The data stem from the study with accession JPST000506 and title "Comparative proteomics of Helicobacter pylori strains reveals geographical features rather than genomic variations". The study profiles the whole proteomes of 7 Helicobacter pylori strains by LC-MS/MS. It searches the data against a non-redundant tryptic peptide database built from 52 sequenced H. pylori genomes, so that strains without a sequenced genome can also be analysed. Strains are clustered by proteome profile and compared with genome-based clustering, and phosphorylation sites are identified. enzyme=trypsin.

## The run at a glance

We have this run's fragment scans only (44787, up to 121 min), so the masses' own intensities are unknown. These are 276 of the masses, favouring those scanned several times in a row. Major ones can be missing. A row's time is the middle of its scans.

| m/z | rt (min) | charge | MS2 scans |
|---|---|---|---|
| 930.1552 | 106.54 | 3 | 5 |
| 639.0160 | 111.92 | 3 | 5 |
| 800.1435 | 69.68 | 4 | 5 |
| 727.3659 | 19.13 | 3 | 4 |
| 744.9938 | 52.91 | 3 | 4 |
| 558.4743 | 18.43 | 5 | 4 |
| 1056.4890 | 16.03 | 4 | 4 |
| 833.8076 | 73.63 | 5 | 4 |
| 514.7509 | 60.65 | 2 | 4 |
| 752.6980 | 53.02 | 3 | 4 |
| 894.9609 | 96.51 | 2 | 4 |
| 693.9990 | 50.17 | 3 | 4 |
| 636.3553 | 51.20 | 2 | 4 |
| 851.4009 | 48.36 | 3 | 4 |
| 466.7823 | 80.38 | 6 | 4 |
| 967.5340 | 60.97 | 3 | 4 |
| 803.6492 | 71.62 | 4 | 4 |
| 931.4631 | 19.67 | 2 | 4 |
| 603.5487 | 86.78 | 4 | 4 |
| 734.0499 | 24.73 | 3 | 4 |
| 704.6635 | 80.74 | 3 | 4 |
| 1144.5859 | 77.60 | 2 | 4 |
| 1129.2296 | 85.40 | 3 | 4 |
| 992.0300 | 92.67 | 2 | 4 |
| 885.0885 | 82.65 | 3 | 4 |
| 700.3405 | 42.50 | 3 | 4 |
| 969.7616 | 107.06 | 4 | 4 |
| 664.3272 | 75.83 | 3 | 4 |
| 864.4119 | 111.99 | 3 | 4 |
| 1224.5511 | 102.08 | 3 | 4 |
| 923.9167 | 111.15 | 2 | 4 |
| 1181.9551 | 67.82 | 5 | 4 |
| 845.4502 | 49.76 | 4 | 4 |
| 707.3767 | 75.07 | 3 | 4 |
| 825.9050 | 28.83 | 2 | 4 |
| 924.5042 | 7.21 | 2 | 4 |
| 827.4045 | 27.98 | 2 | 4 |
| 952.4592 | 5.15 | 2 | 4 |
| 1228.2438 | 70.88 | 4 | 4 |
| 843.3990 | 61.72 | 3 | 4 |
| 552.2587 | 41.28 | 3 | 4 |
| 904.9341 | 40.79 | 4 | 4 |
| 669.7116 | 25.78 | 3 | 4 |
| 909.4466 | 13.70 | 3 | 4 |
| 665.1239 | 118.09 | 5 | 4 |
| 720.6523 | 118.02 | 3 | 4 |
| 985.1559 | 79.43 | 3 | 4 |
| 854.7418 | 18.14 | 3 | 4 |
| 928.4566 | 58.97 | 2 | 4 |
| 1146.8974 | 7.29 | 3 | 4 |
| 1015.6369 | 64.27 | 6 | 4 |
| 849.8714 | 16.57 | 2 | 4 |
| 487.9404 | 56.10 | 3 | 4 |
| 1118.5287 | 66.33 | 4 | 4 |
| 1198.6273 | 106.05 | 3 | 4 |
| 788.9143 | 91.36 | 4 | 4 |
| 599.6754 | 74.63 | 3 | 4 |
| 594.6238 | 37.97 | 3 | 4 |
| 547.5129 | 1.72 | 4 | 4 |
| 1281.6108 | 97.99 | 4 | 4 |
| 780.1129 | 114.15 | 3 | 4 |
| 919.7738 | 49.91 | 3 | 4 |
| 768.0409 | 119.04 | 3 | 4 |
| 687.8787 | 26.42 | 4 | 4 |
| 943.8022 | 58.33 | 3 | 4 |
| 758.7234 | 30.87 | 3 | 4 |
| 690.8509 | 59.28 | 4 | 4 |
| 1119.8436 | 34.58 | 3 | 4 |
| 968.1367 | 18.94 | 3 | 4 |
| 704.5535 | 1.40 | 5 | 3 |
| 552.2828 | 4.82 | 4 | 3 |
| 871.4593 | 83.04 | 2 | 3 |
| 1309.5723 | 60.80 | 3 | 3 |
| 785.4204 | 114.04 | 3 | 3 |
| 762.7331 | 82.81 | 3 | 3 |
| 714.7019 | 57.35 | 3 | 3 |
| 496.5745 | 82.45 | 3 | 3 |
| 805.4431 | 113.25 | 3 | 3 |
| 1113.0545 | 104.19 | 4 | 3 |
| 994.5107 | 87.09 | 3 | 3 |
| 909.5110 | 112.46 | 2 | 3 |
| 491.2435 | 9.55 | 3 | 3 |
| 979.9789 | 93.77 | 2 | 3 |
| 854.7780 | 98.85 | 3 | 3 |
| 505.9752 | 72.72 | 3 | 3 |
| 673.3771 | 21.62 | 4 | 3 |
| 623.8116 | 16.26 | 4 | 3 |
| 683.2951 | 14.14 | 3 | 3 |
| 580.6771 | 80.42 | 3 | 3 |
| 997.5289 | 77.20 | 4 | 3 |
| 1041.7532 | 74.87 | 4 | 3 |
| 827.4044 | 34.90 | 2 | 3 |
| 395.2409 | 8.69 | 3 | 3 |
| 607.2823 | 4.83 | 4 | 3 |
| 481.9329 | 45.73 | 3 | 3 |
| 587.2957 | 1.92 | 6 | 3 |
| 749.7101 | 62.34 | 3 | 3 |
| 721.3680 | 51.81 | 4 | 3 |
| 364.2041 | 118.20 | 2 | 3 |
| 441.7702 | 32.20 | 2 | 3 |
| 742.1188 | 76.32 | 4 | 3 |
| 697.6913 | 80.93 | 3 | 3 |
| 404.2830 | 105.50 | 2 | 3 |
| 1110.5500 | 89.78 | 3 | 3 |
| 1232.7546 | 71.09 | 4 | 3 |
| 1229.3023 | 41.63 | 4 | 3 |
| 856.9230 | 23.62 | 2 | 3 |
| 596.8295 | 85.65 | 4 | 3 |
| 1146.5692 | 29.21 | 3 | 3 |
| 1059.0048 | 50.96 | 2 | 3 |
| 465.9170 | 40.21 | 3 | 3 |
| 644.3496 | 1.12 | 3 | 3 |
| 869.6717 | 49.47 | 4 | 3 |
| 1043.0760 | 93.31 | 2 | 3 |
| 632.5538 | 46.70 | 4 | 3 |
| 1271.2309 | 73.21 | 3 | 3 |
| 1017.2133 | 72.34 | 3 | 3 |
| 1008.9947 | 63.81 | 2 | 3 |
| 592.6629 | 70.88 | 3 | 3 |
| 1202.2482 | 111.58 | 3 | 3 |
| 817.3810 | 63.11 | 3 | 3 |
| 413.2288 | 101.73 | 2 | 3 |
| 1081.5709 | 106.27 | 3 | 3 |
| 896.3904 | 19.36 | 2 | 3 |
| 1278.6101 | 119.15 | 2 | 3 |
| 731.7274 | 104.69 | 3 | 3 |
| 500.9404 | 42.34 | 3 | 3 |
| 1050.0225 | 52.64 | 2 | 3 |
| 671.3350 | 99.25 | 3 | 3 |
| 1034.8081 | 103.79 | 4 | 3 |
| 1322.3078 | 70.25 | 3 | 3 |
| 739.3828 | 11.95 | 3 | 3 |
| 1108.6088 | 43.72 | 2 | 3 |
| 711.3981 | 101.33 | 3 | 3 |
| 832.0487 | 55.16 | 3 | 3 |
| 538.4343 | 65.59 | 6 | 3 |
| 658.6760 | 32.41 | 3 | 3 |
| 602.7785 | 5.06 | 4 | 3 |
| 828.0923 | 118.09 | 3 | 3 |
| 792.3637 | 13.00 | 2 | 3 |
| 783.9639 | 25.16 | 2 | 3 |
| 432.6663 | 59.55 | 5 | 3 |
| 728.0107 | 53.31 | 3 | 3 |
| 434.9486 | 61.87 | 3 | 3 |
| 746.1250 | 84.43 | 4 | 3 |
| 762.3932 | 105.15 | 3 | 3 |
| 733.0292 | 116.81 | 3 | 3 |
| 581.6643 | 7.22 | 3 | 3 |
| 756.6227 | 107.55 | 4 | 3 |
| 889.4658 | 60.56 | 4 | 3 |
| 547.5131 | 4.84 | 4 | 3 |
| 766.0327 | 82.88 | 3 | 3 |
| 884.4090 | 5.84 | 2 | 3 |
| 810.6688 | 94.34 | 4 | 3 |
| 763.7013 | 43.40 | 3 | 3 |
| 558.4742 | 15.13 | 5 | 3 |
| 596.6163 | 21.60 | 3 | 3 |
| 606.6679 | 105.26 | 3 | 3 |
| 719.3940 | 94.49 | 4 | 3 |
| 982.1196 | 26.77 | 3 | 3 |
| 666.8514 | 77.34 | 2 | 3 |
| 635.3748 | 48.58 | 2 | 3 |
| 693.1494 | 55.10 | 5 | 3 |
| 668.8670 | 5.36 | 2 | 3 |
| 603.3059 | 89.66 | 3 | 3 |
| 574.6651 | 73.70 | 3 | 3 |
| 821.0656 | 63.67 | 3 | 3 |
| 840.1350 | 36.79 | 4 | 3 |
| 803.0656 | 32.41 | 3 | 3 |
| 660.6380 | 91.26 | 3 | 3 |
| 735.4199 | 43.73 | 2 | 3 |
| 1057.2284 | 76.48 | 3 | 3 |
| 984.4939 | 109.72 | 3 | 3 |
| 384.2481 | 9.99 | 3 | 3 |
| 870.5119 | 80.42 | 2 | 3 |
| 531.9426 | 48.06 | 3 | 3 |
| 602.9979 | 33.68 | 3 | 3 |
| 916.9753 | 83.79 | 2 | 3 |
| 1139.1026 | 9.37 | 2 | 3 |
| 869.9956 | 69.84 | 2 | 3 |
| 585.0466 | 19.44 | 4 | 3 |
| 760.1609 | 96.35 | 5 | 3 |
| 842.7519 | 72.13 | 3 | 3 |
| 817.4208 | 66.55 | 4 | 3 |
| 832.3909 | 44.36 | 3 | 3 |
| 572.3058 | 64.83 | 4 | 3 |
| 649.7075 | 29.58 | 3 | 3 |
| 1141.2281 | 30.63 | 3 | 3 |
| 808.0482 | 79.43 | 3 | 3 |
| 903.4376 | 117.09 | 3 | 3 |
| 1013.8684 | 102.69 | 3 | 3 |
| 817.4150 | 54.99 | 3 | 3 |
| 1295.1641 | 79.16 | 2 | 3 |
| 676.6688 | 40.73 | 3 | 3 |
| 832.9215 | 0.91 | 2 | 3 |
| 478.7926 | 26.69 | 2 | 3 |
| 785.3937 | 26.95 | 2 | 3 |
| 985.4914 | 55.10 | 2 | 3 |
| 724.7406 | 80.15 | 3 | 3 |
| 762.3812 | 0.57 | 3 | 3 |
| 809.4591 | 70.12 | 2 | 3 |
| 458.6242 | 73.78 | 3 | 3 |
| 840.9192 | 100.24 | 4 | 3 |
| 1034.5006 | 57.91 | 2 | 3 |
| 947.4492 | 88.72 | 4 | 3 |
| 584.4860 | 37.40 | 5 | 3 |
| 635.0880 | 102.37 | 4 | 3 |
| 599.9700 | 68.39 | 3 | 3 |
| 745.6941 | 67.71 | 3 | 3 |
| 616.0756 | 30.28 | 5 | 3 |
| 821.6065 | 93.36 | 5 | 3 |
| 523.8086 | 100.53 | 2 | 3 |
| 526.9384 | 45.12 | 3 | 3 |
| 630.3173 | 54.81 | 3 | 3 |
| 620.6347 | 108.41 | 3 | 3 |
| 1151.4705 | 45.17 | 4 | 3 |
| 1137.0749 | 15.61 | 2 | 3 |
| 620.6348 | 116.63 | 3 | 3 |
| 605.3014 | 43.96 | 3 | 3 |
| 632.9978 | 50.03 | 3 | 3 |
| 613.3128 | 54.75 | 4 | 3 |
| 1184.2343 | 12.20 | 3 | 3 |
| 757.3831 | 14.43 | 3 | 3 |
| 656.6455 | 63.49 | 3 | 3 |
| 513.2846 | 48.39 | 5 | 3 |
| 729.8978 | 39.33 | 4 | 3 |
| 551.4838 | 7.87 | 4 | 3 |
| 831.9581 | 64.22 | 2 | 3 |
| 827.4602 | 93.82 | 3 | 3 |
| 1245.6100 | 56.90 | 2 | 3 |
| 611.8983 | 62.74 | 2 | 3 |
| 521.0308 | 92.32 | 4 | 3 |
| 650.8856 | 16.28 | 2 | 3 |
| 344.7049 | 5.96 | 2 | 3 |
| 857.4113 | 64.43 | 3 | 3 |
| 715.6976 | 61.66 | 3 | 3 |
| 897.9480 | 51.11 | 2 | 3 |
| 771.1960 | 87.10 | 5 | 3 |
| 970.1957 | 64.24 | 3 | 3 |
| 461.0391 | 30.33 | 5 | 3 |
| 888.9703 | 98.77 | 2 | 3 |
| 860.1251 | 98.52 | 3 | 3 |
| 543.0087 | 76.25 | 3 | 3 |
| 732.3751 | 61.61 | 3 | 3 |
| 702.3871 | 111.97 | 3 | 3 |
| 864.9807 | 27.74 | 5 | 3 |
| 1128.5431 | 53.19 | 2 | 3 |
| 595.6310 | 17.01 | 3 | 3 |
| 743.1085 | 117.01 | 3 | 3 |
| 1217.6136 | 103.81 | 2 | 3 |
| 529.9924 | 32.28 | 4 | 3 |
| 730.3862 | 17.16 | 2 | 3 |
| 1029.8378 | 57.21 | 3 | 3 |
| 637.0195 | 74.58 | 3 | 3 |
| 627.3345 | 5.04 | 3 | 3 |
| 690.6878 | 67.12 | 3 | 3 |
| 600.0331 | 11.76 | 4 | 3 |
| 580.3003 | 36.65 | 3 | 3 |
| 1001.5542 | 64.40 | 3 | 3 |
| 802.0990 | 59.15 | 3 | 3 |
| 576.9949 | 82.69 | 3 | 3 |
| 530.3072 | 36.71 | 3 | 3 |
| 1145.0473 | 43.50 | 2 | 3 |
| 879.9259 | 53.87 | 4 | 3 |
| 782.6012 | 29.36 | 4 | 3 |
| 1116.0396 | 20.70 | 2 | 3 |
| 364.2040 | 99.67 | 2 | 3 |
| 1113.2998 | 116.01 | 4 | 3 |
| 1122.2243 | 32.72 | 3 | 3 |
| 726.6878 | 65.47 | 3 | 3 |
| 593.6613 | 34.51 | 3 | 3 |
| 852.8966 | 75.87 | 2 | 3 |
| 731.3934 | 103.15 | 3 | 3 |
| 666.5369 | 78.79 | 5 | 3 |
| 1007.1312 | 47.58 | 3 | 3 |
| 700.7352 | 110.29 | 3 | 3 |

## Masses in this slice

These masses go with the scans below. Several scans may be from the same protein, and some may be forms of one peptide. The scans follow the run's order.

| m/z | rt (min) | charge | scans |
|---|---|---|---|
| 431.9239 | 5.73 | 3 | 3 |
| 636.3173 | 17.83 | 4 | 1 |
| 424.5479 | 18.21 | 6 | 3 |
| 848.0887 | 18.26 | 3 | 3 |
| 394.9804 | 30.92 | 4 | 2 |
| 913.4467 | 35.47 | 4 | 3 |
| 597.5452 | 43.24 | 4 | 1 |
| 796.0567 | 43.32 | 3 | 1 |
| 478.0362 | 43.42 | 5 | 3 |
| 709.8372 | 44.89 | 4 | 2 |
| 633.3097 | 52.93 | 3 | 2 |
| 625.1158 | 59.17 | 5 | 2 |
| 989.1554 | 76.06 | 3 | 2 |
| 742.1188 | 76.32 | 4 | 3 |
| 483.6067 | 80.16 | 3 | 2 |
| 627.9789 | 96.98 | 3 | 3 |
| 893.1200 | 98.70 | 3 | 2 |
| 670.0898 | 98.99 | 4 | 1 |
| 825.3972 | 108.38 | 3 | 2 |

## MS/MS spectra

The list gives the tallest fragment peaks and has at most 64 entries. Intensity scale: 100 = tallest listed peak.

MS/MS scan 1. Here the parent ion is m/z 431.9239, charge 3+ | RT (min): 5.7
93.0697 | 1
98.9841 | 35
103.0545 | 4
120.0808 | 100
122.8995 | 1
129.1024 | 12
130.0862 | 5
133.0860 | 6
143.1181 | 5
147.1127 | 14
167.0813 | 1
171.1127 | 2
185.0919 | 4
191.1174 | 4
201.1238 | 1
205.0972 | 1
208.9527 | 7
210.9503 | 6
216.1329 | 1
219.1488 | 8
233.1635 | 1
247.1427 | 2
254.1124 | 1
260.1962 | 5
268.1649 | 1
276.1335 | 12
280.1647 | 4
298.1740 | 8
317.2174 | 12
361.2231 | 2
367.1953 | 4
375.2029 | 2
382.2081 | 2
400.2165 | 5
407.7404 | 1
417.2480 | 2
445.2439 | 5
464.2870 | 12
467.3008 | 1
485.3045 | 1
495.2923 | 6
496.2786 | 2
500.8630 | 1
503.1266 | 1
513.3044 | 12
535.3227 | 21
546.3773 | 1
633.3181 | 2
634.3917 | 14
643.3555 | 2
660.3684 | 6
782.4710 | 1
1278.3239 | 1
Explained peaks: 147.1127 -> y1, 260.1962 -> y2, 317.2174 -> y3, 464.2870 -> y4, 535.3227 -> y5, 268.1649 -> y5++, 634.3917 -> y6, 216.1329 -> b2, 400.2165 -> b4, 513.3044 -> b5, 660.3684 -> b6, 129.1024 -> y1-H2O, 130.0862 -> y1-NH3, 382.2081 -> b4-H2O, 495.2923 -> b5-H2O, 496.2786 -> b5-NH3, 485.3045 -> a5, 143.1181 -> int VA-CO, 167.0813 -> int SP-H2O, 171.1127 -> int VA, 185.0919 -> int SP, 201.1238 -> int SI, 205.0972 -> int FG, 219.1488 -> int FV-CO, 247.1427 -> int FV, 276.1335 -> int AFG, 280.1647 -> int PSI-H2O, 298.1740 -> int PSI, 375.2029 -> int VAFG, 445.2439 -> int PSIF, 120.0808 -> F immonium
Shortlist:
- KSPSIFVAFGLK (very high)
From: Isoleucine--tRNA ligase (ileS, P56456)

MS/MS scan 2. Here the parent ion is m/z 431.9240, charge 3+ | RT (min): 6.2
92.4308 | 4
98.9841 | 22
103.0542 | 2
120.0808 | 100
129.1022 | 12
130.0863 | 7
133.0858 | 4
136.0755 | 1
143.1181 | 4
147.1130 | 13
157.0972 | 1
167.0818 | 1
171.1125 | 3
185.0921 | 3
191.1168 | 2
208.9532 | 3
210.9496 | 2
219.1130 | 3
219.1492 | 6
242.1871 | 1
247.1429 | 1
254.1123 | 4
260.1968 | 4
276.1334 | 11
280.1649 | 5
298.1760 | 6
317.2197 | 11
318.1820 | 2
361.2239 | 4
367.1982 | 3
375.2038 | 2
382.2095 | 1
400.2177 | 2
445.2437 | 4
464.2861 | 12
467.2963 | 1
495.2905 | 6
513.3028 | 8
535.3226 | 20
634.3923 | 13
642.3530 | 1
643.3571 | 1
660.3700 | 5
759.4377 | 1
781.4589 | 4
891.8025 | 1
The same precursor as scan 1. The peaks in common include that scan's b5, b6, y1, y2, y3, y4, y5 and y6.
Explained peaks: 147.1130 -> y1, 260.1968 -> y2, 317.2197 -> y3, 464.2861 -> y4, 535.3226 -> y5, 634.3923 -> y6, 781.4589 -> y7, 157.0972 -> b3++, 400.2177 -> b4, 513.3028 -> b5, 660.3700 -> b6, 759.4377 -> b7, 129.1022 -> y1-H2O, 130.0863 -> y1-NH3, 242.1871 -> y2-H2O, 382.2095 -> b4-H2O, 495.2905 -> b5-H2O, 143.1181 -> int VA-CO, 167.0818 -> int SP-H2O, 171.1125 -> int VA, 185.0921 -> int SP, 191.1168 -> int AF-CO, 219.1130 -> int AF, 219.1492 -> int FV-CO, 247.1429 -> int FV, 276.1334 -> int AFG, 280.1649 -> int PSI-H2O, 298.1760 -> int PSI, 318.1820 -> int FVA, 375.2038 -> int VAFG, 445.2437 -> int PSIF, 120.0808 -> F immonium
Shortlist:
- KSPSIFVAFGLK (very high)
From: Isoleucine--tRNA ligase (ileS, P56456)

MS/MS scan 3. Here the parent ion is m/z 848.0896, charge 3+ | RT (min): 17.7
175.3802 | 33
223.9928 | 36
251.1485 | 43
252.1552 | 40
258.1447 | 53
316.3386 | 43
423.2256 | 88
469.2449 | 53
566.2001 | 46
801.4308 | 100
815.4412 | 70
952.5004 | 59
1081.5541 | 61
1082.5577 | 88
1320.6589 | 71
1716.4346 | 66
Explained peaks: 423.2256 -> y3, 815.4412 -> y7, 952.5004 -> y8, 1081.5541 -> y9, 258.1447 -> y2-H2O
Shortlist:
- RTNKPC(+57.02)FESEVLEHAAHLFEK (low)
From: a variant or close relative of Isoleucine--tRNA ligase (ileS, P56456), if the peptide is right

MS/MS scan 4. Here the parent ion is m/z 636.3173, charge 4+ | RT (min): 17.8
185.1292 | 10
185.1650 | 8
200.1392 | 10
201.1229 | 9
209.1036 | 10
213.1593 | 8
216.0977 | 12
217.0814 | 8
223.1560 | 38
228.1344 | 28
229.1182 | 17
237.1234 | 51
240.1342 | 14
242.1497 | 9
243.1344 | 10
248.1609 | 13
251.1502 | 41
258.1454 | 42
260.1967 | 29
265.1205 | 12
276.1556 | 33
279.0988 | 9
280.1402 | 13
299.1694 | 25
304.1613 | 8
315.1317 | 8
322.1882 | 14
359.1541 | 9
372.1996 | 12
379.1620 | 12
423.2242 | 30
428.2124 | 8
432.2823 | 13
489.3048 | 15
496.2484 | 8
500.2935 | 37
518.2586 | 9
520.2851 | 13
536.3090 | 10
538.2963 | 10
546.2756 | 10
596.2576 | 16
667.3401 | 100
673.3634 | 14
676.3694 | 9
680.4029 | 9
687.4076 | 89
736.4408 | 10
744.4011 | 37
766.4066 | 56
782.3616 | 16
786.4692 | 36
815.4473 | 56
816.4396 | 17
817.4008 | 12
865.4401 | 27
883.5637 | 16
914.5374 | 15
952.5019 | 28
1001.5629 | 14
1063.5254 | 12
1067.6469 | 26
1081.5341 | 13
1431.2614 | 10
Explained peaks: 276.1556 -> y2, 423.2242 -> y3, 536.3090 -> y4, 673.3634 -> y5, 744.4011 -> y6, 815.4473 -> y7, 952.5019 -> y8, 1081.5341 -> y9, 372.1996 -> b3, 500.2935 -> b4, 258.1454 -> y2-H2O, 1063.5254 -> y9-H2O, 280.1402 -> int HAA, 322.1882 -> int AHL
Shortlist:
- RTNKPC(+57.02)FESEVLEHAAHLFEK (very high)
From: a variant or close relative of Isoleucine--tRNA ligase (ileS, P56456)

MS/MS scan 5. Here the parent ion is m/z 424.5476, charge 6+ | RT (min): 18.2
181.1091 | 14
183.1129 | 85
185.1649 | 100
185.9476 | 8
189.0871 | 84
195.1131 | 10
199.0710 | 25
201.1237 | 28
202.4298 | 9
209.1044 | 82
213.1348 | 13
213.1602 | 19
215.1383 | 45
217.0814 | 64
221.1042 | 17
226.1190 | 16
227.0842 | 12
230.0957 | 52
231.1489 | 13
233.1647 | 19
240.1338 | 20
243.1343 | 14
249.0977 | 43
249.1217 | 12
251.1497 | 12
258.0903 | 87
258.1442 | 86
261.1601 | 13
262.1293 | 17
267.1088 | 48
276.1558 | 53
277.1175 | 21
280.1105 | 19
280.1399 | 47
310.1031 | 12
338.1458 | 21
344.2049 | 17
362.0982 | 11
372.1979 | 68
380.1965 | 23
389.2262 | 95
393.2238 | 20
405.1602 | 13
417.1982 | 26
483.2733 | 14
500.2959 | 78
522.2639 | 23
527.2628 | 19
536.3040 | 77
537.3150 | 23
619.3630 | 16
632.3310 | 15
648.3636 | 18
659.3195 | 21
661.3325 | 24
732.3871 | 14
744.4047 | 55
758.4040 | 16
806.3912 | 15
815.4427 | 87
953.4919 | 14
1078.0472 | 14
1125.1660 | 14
Same neutral mass as scan 4, in a different charge state and at about the same time. Shared peaks include scan 4's b3, b4, y2, y4, y6 and y7.
Explained peaks: 276.1558 -> y2, 536.3040 -> y4, 744.4047 -> y6, 815.4427 -> y7, 372.1979 -> b3, 500.2959 -> b4, 417.1982 -> b10+++, 258.1442 -> y2-H2O, 483.2733 -> b4-NH3, 344.2049 -> a3, 280.1399 -> int HAA, 338.1458 -> int EHA, 380.1965 -> int LEH, 393.2238 -> int AAHL, 405.1602 -> int PC(+57.02)F, 527.2628 -> int HLFE
Shortlist:
- RTNKPC(+57.02)FESEVLEHAAHLFEK (high)
From: a variant or close relative of Isoleucine--tRNA ligase (ileS, P56456)

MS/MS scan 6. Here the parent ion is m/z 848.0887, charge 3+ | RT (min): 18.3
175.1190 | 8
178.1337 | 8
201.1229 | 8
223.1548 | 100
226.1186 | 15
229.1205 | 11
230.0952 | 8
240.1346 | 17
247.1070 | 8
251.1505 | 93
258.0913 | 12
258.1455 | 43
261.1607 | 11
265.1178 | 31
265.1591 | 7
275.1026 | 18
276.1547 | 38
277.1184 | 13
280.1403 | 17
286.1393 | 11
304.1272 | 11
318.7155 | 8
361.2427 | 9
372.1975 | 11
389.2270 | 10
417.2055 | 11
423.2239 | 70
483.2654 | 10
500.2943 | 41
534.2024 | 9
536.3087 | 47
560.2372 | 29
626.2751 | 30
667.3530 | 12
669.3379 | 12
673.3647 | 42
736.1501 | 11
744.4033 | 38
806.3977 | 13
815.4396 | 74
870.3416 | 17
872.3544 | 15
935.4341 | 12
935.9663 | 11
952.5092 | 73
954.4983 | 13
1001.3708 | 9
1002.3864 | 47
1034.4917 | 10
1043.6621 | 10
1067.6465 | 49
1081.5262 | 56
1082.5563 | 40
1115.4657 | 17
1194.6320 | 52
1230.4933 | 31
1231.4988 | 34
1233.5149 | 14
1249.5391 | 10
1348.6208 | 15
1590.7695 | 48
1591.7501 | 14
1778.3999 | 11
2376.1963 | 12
Same neutral mass as scan 5, in a different charge state and at about the same time. The peaks in common include scan 5's b3, b4, y2, y4, y6 and y7.
Explained peaks: 276.1547 -> y2, 423.2239 -> y3, 536.3087 -> y4, 673.3647 -> y5, 744.4033 -> y6, 815.4396 -> y7, 952.5092 -> y8, 1081.5262 -> y9, 1194.6320 -> y10, 372.1975 -> b3, 500.2943 -> b4, 1249.5391 -> b10, 1348.6208 -> b11, 1590.7695 -> b13, 935.4341 -> b16++, 258.1455 -> y2-H2O, 483.2654 -> b4-NH3, 223.1548 -> int HL-CO, 230.0952 -> int PC(+57.02)-CO, 251.1505 -> int HL, 258.0913 -> int PC(+57.02), 261.1607 -> int LF, 277.1184 -> int FE, 280.1403 -> int HAA, 534.2024 -> int PC(+57.02)FE
Shortlist:
- RTNKPC(+57.02)FESEVLEHAAHLFEK (very high)
From: a variant or close relative of Isoleucine--tRNA ligase (ileS, P56456)

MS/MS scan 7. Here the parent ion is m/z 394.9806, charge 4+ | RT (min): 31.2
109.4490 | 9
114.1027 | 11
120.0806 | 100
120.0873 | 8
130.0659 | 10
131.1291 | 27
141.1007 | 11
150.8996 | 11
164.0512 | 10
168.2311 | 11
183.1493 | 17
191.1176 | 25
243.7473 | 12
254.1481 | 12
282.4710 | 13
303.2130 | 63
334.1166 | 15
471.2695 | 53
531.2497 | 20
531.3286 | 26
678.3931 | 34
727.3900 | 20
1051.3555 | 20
Explained peaks: 303.2130 -> y2, 531.3286 -> y4, 678.3931 -> y5, 471.2695 -> b4, 254.1481 -> int GVP, 120.0806 -> F immonium
Shortlist:
- KWGVPLAFFIDKR (high)
From: Isoleucine--tRNA ligase (ileS, P56456)

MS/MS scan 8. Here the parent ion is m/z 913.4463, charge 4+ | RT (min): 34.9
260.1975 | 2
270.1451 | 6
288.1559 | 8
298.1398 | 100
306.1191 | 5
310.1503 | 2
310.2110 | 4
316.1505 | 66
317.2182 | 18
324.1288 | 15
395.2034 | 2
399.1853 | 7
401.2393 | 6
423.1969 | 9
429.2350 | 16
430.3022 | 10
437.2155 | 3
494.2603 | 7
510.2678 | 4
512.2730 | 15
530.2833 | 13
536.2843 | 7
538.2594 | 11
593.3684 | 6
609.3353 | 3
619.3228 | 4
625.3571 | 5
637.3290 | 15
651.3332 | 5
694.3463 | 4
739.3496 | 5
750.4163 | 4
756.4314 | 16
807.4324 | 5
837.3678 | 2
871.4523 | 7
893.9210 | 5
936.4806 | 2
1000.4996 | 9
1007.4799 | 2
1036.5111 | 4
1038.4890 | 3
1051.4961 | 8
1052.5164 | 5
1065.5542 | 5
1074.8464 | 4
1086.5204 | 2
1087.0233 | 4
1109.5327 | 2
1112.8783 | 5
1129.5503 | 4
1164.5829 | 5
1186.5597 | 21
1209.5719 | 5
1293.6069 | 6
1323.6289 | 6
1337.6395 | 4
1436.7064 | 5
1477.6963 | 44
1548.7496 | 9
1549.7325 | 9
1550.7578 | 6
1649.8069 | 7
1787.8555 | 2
Explained peaks: 260.1975 -> y2, 317.2182 -> y3, 430.3022 -> y4, 593.3684 -> y5, 756.4314 -> y6, 871.4523 -> y7, 1000.4996 -> y8, 1129.5503 -> y9, 1186.5597 -> y10, 1323.6289 -> y11, 1477.6963 -> y13, 739.3496 -> y13++, 1548.7496 -> y14, 1649.8069 -> y15, 893.9210 -> y16++, 1007.4799 -> y19++, 1086.5204 -> y21++, 1293.6069 -> y25++, 1074.8464 -> y31+++, 316.1505 -> b3, 429.2350 -> b4, 530.2833 -> b5, 1065.5542 -> b10, 1164.5829 -> b24++, 298.1398 -> b3-H2O, 512.2730 -> b5-H2O, 625.3571 -> b6-H2O, 609.3353 -> b12-H2O++, 288.1559 -> a3, 401.2393 -> a4, 270.1451 -> int TAP, 306.1191 -> int GEH-H2O, 310.1503 -> int HTA, 324.1288 -> int GEH, 423.1969 -> int GEHV, 437.2155 -> int LGEH, 1087.0233 -> y21++ M+1
Shortlist:
- DSLITLGEHVGLEDGTGAVHTAPGHGEEDYYLGLK (very high)
From: a variant or close relative of Isoleucine--tRNA ligase (ileS, P56456)

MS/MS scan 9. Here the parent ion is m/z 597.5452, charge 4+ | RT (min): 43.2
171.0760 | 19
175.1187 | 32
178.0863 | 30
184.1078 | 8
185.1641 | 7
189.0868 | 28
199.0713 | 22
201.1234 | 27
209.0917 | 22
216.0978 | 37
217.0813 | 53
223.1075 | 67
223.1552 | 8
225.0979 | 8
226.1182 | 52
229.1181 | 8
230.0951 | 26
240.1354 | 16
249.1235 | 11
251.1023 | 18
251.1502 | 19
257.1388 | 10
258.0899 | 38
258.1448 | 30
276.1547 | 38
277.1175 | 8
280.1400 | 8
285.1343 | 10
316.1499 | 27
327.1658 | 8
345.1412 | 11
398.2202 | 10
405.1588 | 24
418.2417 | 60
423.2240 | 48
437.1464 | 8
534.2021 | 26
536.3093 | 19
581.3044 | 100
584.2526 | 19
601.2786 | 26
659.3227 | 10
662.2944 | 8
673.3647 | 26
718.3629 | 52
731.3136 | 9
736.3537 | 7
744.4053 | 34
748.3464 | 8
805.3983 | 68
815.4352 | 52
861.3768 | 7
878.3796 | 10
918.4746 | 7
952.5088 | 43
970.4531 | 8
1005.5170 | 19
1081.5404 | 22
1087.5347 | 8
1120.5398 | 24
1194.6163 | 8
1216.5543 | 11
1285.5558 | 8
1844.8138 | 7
Explained peaks: 276.1547 -> y2, 423.2240 -> y3, 536.3093 -> y4, 673.3647 -> y5, 744.4053 -> y6, 815.4352 -> y7, 952.5088 -> y8, 1081.5404 -> y9, 1194.6163 -> y10, 216.0978 -> b2, 601.2786 -> b5, 748.3464 -> b6, 1120.5398 -> b19++, 258.1448 -> y2-H2O, 199.0713 -> b2-NH3, 327.1658 -> b3-NH3, 584.2526 -> b5-NH3, 731.3136 -> b6-NH3, 280.1400 -> int HAA, 316.1499 -> int SEV, 398.2202 -> int HLF, 405.1588 -> int PC(+57.02)F, 437.1464 -> int C(+57.02)FE, 534.2021 -> int PC(+57.02)FE
Shortlist:
- TNKPC(+57.02)FESEVLEHAAHLFEK isolated at M+1 (very high)
From: a variant or close relative of Isoleucine--tRNA ligase (ileS, P56456)

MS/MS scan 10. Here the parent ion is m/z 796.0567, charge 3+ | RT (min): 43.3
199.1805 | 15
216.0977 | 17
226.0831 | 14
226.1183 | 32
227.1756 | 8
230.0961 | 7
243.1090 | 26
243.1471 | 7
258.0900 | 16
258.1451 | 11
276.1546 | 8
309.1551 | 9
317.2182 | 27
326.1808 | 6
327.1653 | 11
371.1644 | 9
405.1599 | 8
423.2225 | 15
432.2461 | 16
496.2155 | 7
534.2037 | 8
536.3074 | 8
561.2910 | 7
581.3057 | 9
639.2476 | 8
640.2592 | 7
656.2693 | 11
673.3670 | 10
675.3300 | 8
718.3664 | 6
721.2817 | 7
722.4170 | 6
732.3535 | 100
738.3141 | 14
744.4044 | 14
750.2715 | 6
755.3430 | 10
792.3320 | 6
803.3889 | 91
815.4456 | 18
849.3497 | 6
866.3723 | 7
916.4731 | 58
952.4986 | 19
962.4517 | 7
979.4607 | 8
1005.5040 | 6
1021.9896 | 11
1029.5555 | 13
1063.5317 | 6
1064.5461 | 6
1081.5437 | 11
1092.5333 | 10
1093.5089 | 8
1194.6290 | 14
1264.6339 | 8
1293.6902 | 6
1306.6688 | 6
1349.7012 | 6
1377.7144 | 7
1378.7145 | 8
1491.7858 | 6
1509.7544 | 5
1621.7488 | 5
Compared with scan 4, the neutral mass is about 156.09 Da lighter. Shared peaks include that scan's y2, y3, y4, y5, y6, y7, y8 and y9.
Explained peaks: 276.1546 -> y2, 423.2225 -> y3, 536.3074 -> y4, 673.3670 -> y5, 744.4044 -> y6, 815.4456 -> y7, 952.4986 -> y8, 1081.5437 -> y9, 1194.6290 -> y10, 1293.6902 -> y11, 1509.7544 -> y13, 1021.9896 -> y17++, 216.0977 -> b2, 258.1451 -> y2-H2O, 1063.5317 -> y9-H2O, 326.1808 -> b3-H2O, 327.1653 -> b3-NH3, 405.1599 -> int PC(+57.02)F, 534.2037 -> int PC(+57.02)FE, 750.2715 -> int PC(+57.02)FESE
Shortlist:
- TNKPC(+57.02)FESEVLEHAAHLFEK (very high)
From: a variant or close relative of Isoleucine--tRNA ligase (ileS, P56456)

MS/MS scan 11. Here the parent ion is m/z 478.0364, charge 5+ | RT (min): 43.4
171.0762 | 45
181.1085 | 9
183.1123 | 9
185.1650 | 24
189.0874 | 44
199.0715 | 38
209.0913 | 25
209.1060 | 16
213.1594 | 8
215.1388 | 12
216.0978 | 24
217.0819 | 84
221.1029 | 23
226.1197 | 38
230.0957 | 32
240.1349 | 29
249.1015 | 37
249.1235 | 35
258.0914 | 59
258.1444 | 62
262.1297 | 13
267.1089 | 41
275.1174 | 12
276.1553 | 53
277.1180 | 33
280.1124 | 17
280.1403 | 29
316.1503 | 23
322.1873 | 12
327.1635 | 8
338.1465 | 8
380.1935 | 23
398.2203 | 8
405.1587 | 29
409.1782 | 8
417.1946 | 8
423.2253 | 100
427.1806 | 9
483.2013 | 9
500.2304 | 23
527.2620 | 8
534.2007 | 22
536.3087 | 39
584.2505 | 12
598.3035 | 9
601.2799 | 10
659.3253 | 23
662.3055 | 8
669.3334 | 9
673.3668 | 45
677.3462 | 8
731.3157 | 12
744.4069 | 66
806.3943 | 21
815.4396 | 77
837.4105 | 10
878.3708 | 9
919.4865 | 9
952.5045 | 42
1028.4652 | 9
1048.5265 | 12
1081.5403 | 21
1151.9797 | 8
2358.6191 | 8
Same neutral mass as scan 10, at another charge and at about the same time. Shared peaks include that scan's y2, y3, y4, y5, y6, y7, y8 and y9.
Explained peaks: 276.1553 -> y2, 423.2253 -> y3, 536.3087 -> y4, 673.3668 -> y5, 744.4069 -> y6, 815.4396 -> y7, 952.5045 -> y8, 1081.5403 -> y9, 216.0978 -> b2, 601.2799 -> b5, 258.1444 -> y2-H2O, 199.0715 -> b2-NH3, 327.1635 -> b3-NH3, 584.2505 -> b5-NH3, 731.3157 -> b6-NH3, 280.1403 -> int HAA, 316.1503 -> int SEV, 322.1873 -> int AHL, 338.1465 -> int EHA, 380.1935 -> int LEH, 398.2203 -> int HLF, 405.1587 -> int PC(+57.02)F, 500.2304 -> int NKPC(+57.02), 527.2620 -> int HLFE, 534.2007 -> int PC(+57.02)FE
Shortlist:
- TNKPC(+57.02)FESEVLEHAAHLFEK (very high)
From: a variant or close relative of Isoleucine--tRNA ligase (ileS, P56456)

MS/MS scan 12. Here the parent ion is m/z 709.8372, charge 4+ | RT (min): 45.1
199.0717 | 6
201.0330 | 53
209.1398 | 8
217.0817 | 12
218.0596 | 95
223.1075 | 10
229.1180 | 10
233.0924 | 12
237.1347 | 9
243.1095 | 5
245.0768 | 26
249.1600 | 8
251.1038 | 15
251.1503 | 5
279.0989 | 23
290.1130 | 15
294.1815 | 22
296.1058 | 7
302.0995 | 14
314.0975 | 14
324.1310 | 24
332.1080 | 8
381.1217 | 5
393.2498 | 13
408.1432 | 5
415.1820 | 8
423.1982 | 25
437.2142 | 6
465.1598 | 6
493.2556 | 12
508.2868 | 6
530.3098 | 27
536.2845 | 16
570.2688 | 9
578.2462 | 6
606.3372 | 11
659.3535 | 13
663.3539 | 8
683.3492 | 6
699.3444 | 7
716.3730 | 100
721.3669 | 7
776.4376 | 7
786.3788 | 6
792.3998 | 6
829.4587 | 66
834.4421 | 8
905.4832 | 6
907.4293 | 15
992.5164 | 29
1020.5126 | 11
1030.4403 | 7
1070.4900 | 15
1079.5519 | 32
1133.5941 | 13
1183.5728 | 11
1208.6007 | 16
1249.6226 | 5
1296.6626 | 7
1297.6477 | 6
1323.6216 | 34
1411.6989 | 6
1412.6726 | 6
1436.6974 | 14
Explained peaks: 294.1815 -> y2, 393.2498 -> y3, 530.3098 -> y4, 659.3535 -> y5, 716.3730 -> y6, 829.4587 -> y7, 992.5164 -> y8, 1079.5519 -> y9, 1208.6007 -> y10, 1323.6216 -> y11, 1436.6974 -> y12, 218.0596 -> b2, 381.1217 -> b3, 699.3444 -> y6-NH3, 199.0717 -> int ES-H2O, 209.1398 -> int HV-CO, 217.0817 -> int ES, 223.1075 -> int SY-CO, 229.1180 -> int LD, 233.0924 -> int SY-H2O, 237.1347 -> int HV, 243.1095 -> int NQ, 245.0768 -> int DE, 251.1038 -> int SY, 251.1503 -> int IH, 279.0989 -> int YD, 302.0995 -> int DEG, 314.0975 -> int DES-H2O, 324.1310 -> int GEH, 332.1080 -> int DES, 408.1432 -> int YDE, 415.1820 -> int DEGI, 423.1982 -> int GEHV, 437.2142 -> int LGEH, 465.1598 -> int YDEG, 493.2556 -> int IHNQ
Shortlist:
- GC(+57.02)YDEGIIHNQLLDESYLGEHVFK (very high)
From: Isoleucine--tRNA ligase (ileS, P56456)

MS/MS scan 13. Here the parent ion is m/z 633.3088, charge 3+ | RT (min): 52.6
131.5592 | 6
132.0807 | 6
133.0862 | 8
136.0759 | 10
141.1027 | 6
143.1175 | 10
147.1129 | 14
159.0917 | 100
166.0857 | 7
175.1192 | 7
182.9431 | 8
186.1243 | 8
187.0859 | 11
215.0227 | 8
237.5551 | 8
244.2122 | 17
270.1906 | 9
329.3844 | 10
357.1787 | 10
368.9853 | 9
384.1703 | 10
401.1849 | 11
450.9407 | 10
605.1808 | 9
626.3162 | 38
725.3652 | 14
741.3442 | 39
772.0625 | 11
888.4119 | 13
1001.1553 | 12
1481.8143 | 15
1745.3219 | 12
Explained peaks: 147.1129 -> y1, 626.3162 -> y6, 741.3442 -> y7, 888.4119 -> y8, 384.1703 -> b3, 725.3652 -> b6, 401.1849 -> int DVW, 159.0917 -> W immonium
Shortlist:
- VM(+15.99)HILDVWFDSGSTFK (high)
From: a variant or close relative of Isoleucine--tRNA ligase (ileS, P56456)

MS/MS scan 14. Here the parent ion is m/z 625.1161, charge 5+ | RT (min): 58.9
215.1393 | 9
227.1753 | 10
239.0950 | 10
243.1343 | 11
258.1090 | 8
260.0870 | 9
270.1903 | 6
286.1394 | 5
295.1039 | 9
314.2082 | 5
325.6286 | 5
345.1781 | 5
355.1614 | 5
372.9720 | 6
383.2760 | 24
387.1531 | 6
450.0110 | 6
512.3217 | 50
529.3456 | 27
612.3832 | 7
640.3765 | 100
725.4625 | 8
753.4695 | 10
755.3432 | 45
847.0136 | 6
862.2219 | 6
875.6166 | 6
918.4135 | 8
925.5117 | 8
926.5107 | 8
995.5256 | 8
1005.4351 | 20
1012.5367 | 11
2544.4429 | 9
Explained peaks: 755.3432 -> y5, 918.4135 -> y6, 1005.4351 -> y7, 270.1903 -> b2, 383.2760 -> b3, 512.3217 -> b4, 640.3765 -> b5, 753.4695 -> b6, 925.5117 -> b8, 1012.5367 -> b9, 995.5256 -> b9-NH3, 612.3832 -> a5, 725.4625 -> a6, 215.1393 -> int IE-CO, 227.1753 -> int II, 243.1343 -> int IE, 258.1090 -> int EQ, 260.0870 -> int GDS, 286.1394 -> int LGD, 314.2082 -> int SLL, 387.1531 -> int EQE, 926.5107 -> b8 M+1
Shortlist:
- RIIEQLGDSLLLEQEIEHSYPHC(+57.02)WR (high)
From: Isoleucine--tRNA ligase (ileS, P56456)

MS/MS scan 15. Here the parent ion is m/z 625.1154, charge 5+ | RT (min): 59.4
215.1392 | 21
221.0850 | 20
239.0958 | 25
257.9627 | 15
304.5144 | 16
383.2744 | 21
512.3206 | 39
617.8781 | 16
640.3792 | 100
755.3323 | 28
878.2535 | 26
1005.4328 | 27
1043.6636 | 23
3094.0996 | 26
The same precursor as scan 14. Recurring here: scan 14's b3, b4, b5, y5 and y7.
Explained peaks: 755.3323 -> y5, 1005.4328 -> y7, 383.2744 -> b3, 512.3206 -> b4, 640.3792 -> b5
Shortlist:
- RIIEQLGDSLLLEQEIEHSYPHC(+57.02)WR (low)
From: Isoleucine--tRNA ligase (ileS, P56456), if the peptide is right

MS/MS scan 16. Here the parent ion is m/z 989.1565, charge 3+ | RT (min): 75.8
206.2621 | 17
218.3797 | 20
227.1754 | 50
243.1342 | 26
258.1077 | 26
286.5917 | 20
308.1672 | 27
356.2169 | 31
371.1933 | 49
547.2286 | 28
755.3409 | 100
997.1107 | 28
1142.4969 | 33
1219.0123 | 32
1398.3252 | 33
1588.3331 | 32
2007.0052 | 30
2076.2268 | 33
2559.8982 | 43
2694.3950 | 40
Relative to scan 14, the neutral mass is about 156.10 Da lighter. Shared peaks include that scan's y5. Shifted by that mass: that scan's b3 to 227.1754 (b2 here), b4 to 356.2169 (b3 here).
Explained peaks: 755.3409 -> y5, 1142.4969 -> y8, 227.1754 -> b2, 356.2169 -> b3, 371.1933 -> int IEQ
Shortlist:
- IIEQLGDSLLLEQEIEHSYPHC(+57.02)WR (low)
From: Isoleucine--tRNA ligase (ileS, P56456), if the peptide is right

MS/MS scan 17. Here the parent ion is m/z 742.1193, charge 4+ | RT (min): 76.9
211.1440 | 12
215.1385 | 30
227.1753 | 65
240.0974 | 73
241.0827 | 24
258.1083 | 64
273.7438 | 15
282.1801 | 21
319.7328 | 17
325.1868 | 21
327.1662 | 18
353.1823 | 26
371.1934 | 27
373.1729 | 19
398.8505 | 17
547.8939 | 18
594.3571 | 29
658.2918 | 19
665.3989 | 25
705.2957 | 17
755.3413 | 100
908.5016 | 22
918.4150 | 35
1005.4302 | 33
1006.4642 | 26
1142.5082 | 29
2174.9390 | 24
Compared with scan 14, this peptide measures about 156.10 Da lighter. Recurring here: that scan's y5, y6 and y7. Shifted by that mass: that scan's b3 to 227.1753 (b2 here).
Explained peaks: 658.2918 -> y4, 755.3413 -> y5, 918.4150 -> y6, 1005.4302 -> y7, 1142.5082 -> y8, 227.1753 -> b2, 353.1823 -> int IEQ-H2O, 371.1934 -> int IEQ, 373.1729 -> int LGDS
Shortlist:
- IIEQLGDSLLLEQEIEHSYPHC(+57.02)WR (high)
From: Isoleucine--tRNA ligase (ileS, P56456)

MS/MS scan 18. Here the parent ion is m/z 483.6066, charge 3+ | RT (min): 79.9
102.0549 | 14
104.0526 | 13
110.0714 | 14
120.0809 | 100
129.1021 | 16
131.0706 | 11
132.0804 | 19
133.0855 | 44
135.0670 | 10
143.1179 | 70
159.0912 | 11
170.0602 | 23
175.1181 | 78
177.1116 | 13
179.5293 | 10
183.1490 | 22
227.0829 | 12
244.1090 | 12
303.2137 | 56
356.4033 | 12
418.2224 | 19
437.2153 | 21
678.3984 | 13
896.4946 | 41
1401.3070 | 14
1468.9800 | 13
Explained peaks: 175.1181 -> y1, 303.2137 -> y2, 678.3984 -> y5, 896.4946 -> y7, 244.1090 -> b2, 120.0809 -> F immonium, 159.0912 -> W immonium
Shortlist:
- WGVPLAFFIDKR (high)
From: Isoleucine--tRNA ligase (ileS, P56456)

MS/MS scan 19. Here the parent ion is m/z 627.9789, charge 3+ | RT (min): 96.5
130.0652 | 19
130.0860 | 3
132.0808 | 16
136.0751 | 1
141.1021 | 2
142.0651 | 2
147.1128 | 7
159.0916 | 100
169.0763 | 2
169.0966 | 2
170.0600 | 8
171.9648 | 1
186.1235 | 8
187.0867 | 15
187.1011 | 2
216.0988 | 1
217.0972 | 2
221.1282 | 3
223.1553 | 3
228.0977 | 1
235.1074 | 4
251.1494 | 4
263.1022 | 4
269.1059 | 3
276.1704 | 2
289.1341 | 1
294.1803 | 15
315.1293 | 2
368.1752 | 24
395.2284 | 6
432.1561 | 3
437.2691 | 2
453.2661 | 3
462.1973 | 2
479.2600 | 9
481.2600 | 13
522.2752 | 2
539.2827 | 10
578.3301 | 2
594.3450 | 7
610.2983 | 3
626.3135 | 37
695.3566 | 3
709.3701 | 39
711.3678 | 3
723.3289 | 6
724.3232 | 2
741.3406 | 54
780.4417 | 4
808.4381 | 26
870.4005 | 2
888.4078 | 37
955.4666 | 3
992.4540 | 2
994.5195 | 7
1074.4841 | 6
Against scan 13, this peptide measures about 15.99 Da lighter. Shared peaks include scan 13's y1, y6, y7 and y8. Moved by the same mass: that scan's b3 to 368.1752, b6 to 709.3701.
Explained peaks: 147.1128 -> y1, 294.1803 -> y2, 395.2284 -> y3, 539.2827 -> y5, 626.3135 -> y6, 741.3406 -> y7, 888.4078 -> y8, 1074.4841 -> y9, 368.1752 -> b3, 481.2600 -> b4, 594.3450 -> b5, 709.3701 -> b6, 808.4381 -> b7, 994.5195 -> b8, 130.0860 -> y1-NH3, 276.1704 -> y2-H2O, 723.3289 -> y7-H2O, 870.4005 -> y8-H2O, 453.2661 -> a4, 780.4417 -> a7, 223.1553 -> int HI-CO, 235.1074 -> int FD-CO, 251.1494 -> int HI, 263.1022 -> int FD, 269.1059 -> int MH, 479.2600 -> int HILD, 159.0916 -> W immonium
Shortlist:
- VMHILDVWFDSGSTFK (very high)
From: a variant or close relative of Isoleucine--tRNA ligase (ileS, P56456)

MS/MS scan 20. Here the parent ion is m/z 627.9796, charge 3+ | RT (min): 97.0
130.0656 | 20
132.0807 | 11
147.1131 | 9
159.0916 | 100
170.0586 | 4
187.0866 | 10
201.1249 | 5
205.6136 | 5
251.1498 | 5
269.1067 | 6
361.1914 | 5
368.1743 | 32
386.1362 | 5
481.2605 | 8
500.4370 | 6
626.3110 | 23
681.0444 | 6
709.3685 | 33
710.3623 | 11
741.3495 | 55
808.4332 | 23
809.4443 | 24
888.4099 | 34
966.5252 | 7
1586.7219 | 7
Same precursor as scan 19. The peaks in common include that scan's b3, b4, b6, b7, y1, y6, y7 and y8.
Explained peaks: 147.1131 -> y1, 626.3110 -> y6, 741.3495 -> y7, 888.4099 -> y8, 368.1743 -> b3, 481.2605 -> b4, 709.3685 -> b6, 808.4332 -> b7, 251.1498 -> int HI, 269.1067 -> int MH, 159.0916 -> W immonium
Shortlist:
- VMHILDVWFDSGSTFK (very high)
From: a variant or close relative of Isoleucine--tRNA ligase (ileS, P56456)

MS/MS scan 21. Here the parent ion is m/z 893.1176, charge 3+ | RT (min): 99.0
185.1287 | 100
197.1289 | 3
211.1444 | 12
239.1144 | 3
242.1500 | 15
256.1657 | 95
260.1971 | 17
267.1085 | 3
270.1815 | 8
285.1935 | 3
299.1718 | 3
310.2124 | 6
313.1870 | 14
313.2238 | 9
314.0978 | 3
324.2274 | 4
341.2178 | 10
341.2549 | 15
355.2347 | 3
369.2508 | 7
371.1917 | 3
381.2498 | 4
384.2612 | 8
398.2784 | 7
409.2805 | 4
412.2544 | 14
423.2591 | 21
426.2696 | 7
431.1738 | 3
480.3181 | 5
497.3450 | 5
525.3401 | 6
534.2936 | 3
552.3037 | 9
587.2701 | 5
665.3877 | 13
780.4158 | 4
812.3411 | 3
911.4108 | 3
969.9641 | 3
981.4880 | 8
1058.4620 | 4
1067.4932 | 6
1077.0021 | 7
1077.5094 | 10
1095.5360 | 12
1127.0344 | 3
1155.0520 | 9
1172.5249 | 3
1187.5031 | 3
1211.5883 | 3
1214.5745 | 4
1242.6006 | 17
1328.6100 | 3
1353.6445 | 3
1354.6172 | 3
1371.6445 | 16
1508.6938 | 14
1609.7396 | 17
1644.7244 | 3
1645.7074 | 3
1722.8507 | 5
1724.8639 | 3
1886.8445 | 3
Explained peaks: 260.1971 -> y2, 423.2591 -> y3, 552.3037 -> y4, 665.3877 -> y5, 780.4158 -> y6, 981.4880 -> y8, 1095.5360 -> y9, 1242.6006 -> y10, 1371.6445 -> y11, 1508.6938 -> y12, 1609.7396 -> y13, 1722.8507 -> y14, 969.9641 -> y16++, 1077.0021 -> y18++, 1155.0520 -> y20++, 1211.5883 -> y21++, 185.1287 -> b2, 256.1657 -> b3, 369.2508 -> b4, 426.2696 -> b5, 525.3401 -> b6, 534.2936 -> y4-H2O, 1077.5094 -> y9-H2O, 1353.6445 -> y11-H2O, 1354.6172 -> y11-NH3, 341.2549 -> a4, 398.2784 -> a5, 497.3450 -> a6, 239.1144 -> int TH, 242.1500 -> int ALG, 267.1085 -> int HE, 270.1815 -> int LGV, 313.1870 -> int AALG, 341.2178 -> int ALGV, 371.1917 -> int GVVD
Shortlist:
- LAALGVVDSEITHEFNSNDLEYLK (very high)
From: a variant or close relative of Isoleucine--tRNA ligase (ileS, P56456)

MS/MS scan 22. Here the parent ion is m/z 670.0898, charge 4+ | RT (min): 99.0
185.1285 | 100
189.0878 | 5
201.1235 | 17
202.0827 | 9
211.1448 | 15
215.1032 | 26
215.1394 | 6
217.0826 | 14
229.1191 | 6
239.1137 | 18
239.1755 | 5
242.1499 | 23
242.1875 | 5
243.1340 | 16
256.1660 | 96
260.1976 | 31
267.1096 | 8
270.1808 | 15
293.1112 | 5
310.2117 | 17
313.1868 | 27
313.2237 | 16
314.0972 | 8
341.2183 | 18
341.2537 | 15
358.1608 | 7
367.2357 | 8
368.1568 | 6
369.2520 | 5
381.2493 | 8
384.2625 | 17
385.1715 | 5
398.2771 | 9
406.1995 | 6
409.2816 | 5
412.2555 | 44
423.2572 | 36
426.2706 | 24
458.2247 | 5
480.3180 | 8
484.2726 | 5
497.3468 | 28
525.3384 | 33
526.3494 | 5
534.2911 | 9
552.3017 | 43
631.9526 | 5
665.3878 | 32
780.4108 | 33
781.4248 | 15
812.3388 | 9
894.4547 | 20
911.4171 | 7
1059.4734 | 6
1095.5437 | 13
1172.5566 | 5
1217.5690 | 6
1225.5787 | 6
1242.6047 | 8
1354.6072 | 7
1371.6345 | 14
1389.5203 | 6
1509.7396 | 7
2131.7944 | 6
Same neutral mass as scan 21, in a different charge state and at about the same time. Recurring here: that scan's y2, y3, y4, y5, y6, y9, y10 and y11.
Explained peaks: 260.1976 -> y2, 423.2572 -> y3, 552.3017 -> y4, 665.3878 -> y5, 780.4108 -> y6, 894.4547 -> y7, 1095.5437 -> y9, 1242.6047 -> y10, 1371.6345 -> y11, 185.1285 -> b2, 256.1660 -> b3, 369.2520 -> b4, 426.2706 -> b5, 525.3384 -> b6, 242.1875 -> y2-H2O, 534.2911 -> y4-H2O, 1225.5787 -> y10-NH3, 1354.6072 -> y11-NH3, 341.2537 -> a4, 398.2771 -> a5, 497.3468 -> a6, 189.0878 -> int SE-CO, 201.1235 -> int DL-CO, 202.0827 -> int NS, 215.1032 -> int VD, 215.1394 -> int IT, 217.0826 -> int SE, 229.1191 -> int DL, 239.1137 -> int TH, 242.1499 -> int ALG, 243.1340 -> int EI, 267.1096 -> int HE, 270.1808 -> int LGV, 293.1112 -> int EY, 313.1868 -> int AALG, 341.2183 -> int ALGV, 358.1608 -> int DLE, 368.1568 -> int THE, 406.1995 -> int LEY
Shortlist:
- LAALGVVDSEITHEFNSNDLEYLK (very high)
From: a variant or close relative of Isoleucine--tRNA ligase (ileS, P56456)

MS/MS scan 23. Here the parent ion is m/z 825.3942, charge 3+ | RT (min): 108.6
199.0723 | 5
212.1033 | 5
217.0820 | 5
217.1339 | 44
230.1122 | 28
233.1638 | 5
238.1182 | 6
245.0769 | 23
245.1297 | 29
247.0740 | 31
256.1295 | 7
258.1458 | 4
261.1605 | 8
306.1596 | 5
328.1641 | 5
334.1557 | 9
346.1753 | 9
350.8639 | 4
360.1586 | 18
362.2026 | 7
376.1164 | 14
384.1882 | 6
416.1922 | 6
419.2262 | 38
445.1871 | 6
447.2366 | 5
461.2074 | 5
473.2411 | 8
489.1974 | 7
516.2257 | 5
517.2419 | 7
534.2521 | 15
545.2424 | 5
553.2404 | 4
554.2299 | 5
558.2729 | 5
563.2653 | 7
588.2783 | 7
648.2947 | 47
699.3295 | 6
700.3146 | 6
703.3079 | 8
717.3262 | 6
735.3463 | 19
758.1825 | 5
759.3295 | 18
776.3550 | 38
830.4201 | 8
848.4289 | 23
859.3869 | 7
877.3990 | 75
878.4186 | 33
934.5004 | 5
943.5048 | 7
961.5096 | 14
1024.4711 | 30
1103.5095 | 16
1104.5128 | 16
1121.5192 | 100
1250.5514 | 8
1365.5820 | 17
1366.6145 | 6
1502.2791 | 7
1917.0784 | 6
Explained peaks: 362.2026 -> y3, 419.2262 -> y4, 534.2521 -> y5, 648.2947 -> y6, 776.3550 -> y7, 877.3990 -> y8, 1024.4711 -> y9, 1121.5192 -> y10, 1250.5514 -> y11, 1365.5820 -> y12, 588.2783 -> b5, 735.3463 -> b6, 848.4289 -> b7, 961.5096 -> b8, 258.1458 -> y2-NH3, 759.3295 -> y7-NH3, 859.3869 -> y8-H2O, 1103.5095 -> y10-H2O, 256.1295 -> b3-H2O, 384.1882 -> b4-H2O, 717.3262 -> b6-H2O, 830.4201 -> b7-H2O, 943.5048 -> b8-H2O, 212.1033 -> int TQ-H2O, 217.0820 -> int DE-CO, 217.1339 -> int PF-CO, 230.1122 -> int TQ, 233.1638 -> int FI-CO, 245.0769 -> int DE, 245.1297 -> int PF, 261.1605 -> int FI, 306.1596 -> int WF-CO, 328.1641 -> int PFT-H2O, 334.1557 -> int WF, 346.1753 -> int PFT, 416.1922 -> int TQW, 447.2366 -> int WFI, 489.1974 -> int DEPF, 517.2419 -> int TTQW, 703.3079 -> int PFTQND, 1104.5128 -> y10-H2O M+1
Shortlist:
- ATTQWFILM(+15.99)DEPFTQNDGSQK isolated at M+1 (high)
From: a variant or close relative of Isoleucine--tRNA ligase (ileS, P56456)

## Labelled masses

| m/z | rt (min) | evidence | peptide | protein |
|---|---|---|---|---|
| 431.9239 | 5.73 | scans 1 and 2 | KSPSIFVAFGLK | ileS |
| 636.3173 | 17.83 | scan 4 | RTNKPC(+57.02)FESEVLEHAAHLFEK | a variant or close relative of ileS |
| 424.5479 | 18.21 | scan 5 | RTNKPC(+57.02)FESEVLEHAAHLFEK | a variant or close relative of ileS |
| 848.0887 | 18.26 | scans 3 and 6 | RTNKPC(+57.02)FESEVLEHAAHLFEK | a variant or close relative of ileS |
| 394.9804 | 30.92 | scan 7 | KWGVPLAFFIDKR | ileS |
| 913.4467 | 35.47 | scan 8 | DSLITLGEHVGLEDGTGAVHTAPGHGEEDYYLGLK | a variant or close relative of ileS |
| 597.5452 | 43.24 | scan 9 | TNKPC(+57.02)FESEVLEHAAHLFEK isolated at M+1 | a variant or close relative of ileS |
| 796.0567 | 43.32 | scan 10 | TNKPC(+57.02)FESEVLEHAAHLFEK | a variant or close relative of ileS |
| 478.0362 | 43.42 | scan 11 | TNKPC(+57.02)FESEVLEHAAHLFEK | a variant or close relative of ileS |
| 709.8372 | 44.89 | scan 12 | GC(+57.02)YDEGIIHNQLLDESYLGEHVFK | ileS |
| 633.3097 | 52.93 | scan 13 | VM(+15.99)HILDVWFDSGSTFK | a variant or close relative of ileS |
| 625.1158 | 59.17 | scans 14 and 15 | RIIEQLGDSLLLEQEIEHSYPHC(+57.02)WR | ileS |
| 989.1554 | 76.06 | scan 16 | IIEQLGDSLLLEQEIEHSYPHC(+57.02)WR (uncertain) | ileS, if the peptide is right |
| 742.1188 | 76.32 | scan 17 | IIEQLGDSLLLEQEIEHSYPHC(+57.02)WR | ileS |
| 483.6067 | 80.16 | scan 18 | WGVPLAFFIDKR | ileS |
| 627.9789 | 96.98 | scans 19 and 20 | VMHILDVWFDSGSTFK | a variant or close relative of ileS |
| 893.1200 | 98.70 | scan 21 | LAALGVVDSEITHEFNSNDLEYLK | a variant or close relative of ileS |
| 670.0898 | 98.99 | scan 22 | LAALGVVDSEITHEFNSNDLEYLK | a variant or close relative of ileS |
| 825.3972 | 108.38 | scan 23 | ATTQWFILM(+15.99)DEPFTQNDGSQK isolated at M+1 | a variant or close relative of ileS |

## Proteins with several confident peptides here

- Scans 1, 2, 4, 5, 6, 7, 8, 9, 10, 11, 12, 13, 14, 17, 18, 19, 20, 21, 22 and 23: 12 peptides of Isoleucine--tRNA ligase (ileS, P56456) or of its close relatives. Scans 3, 15 and 16 may belong here too.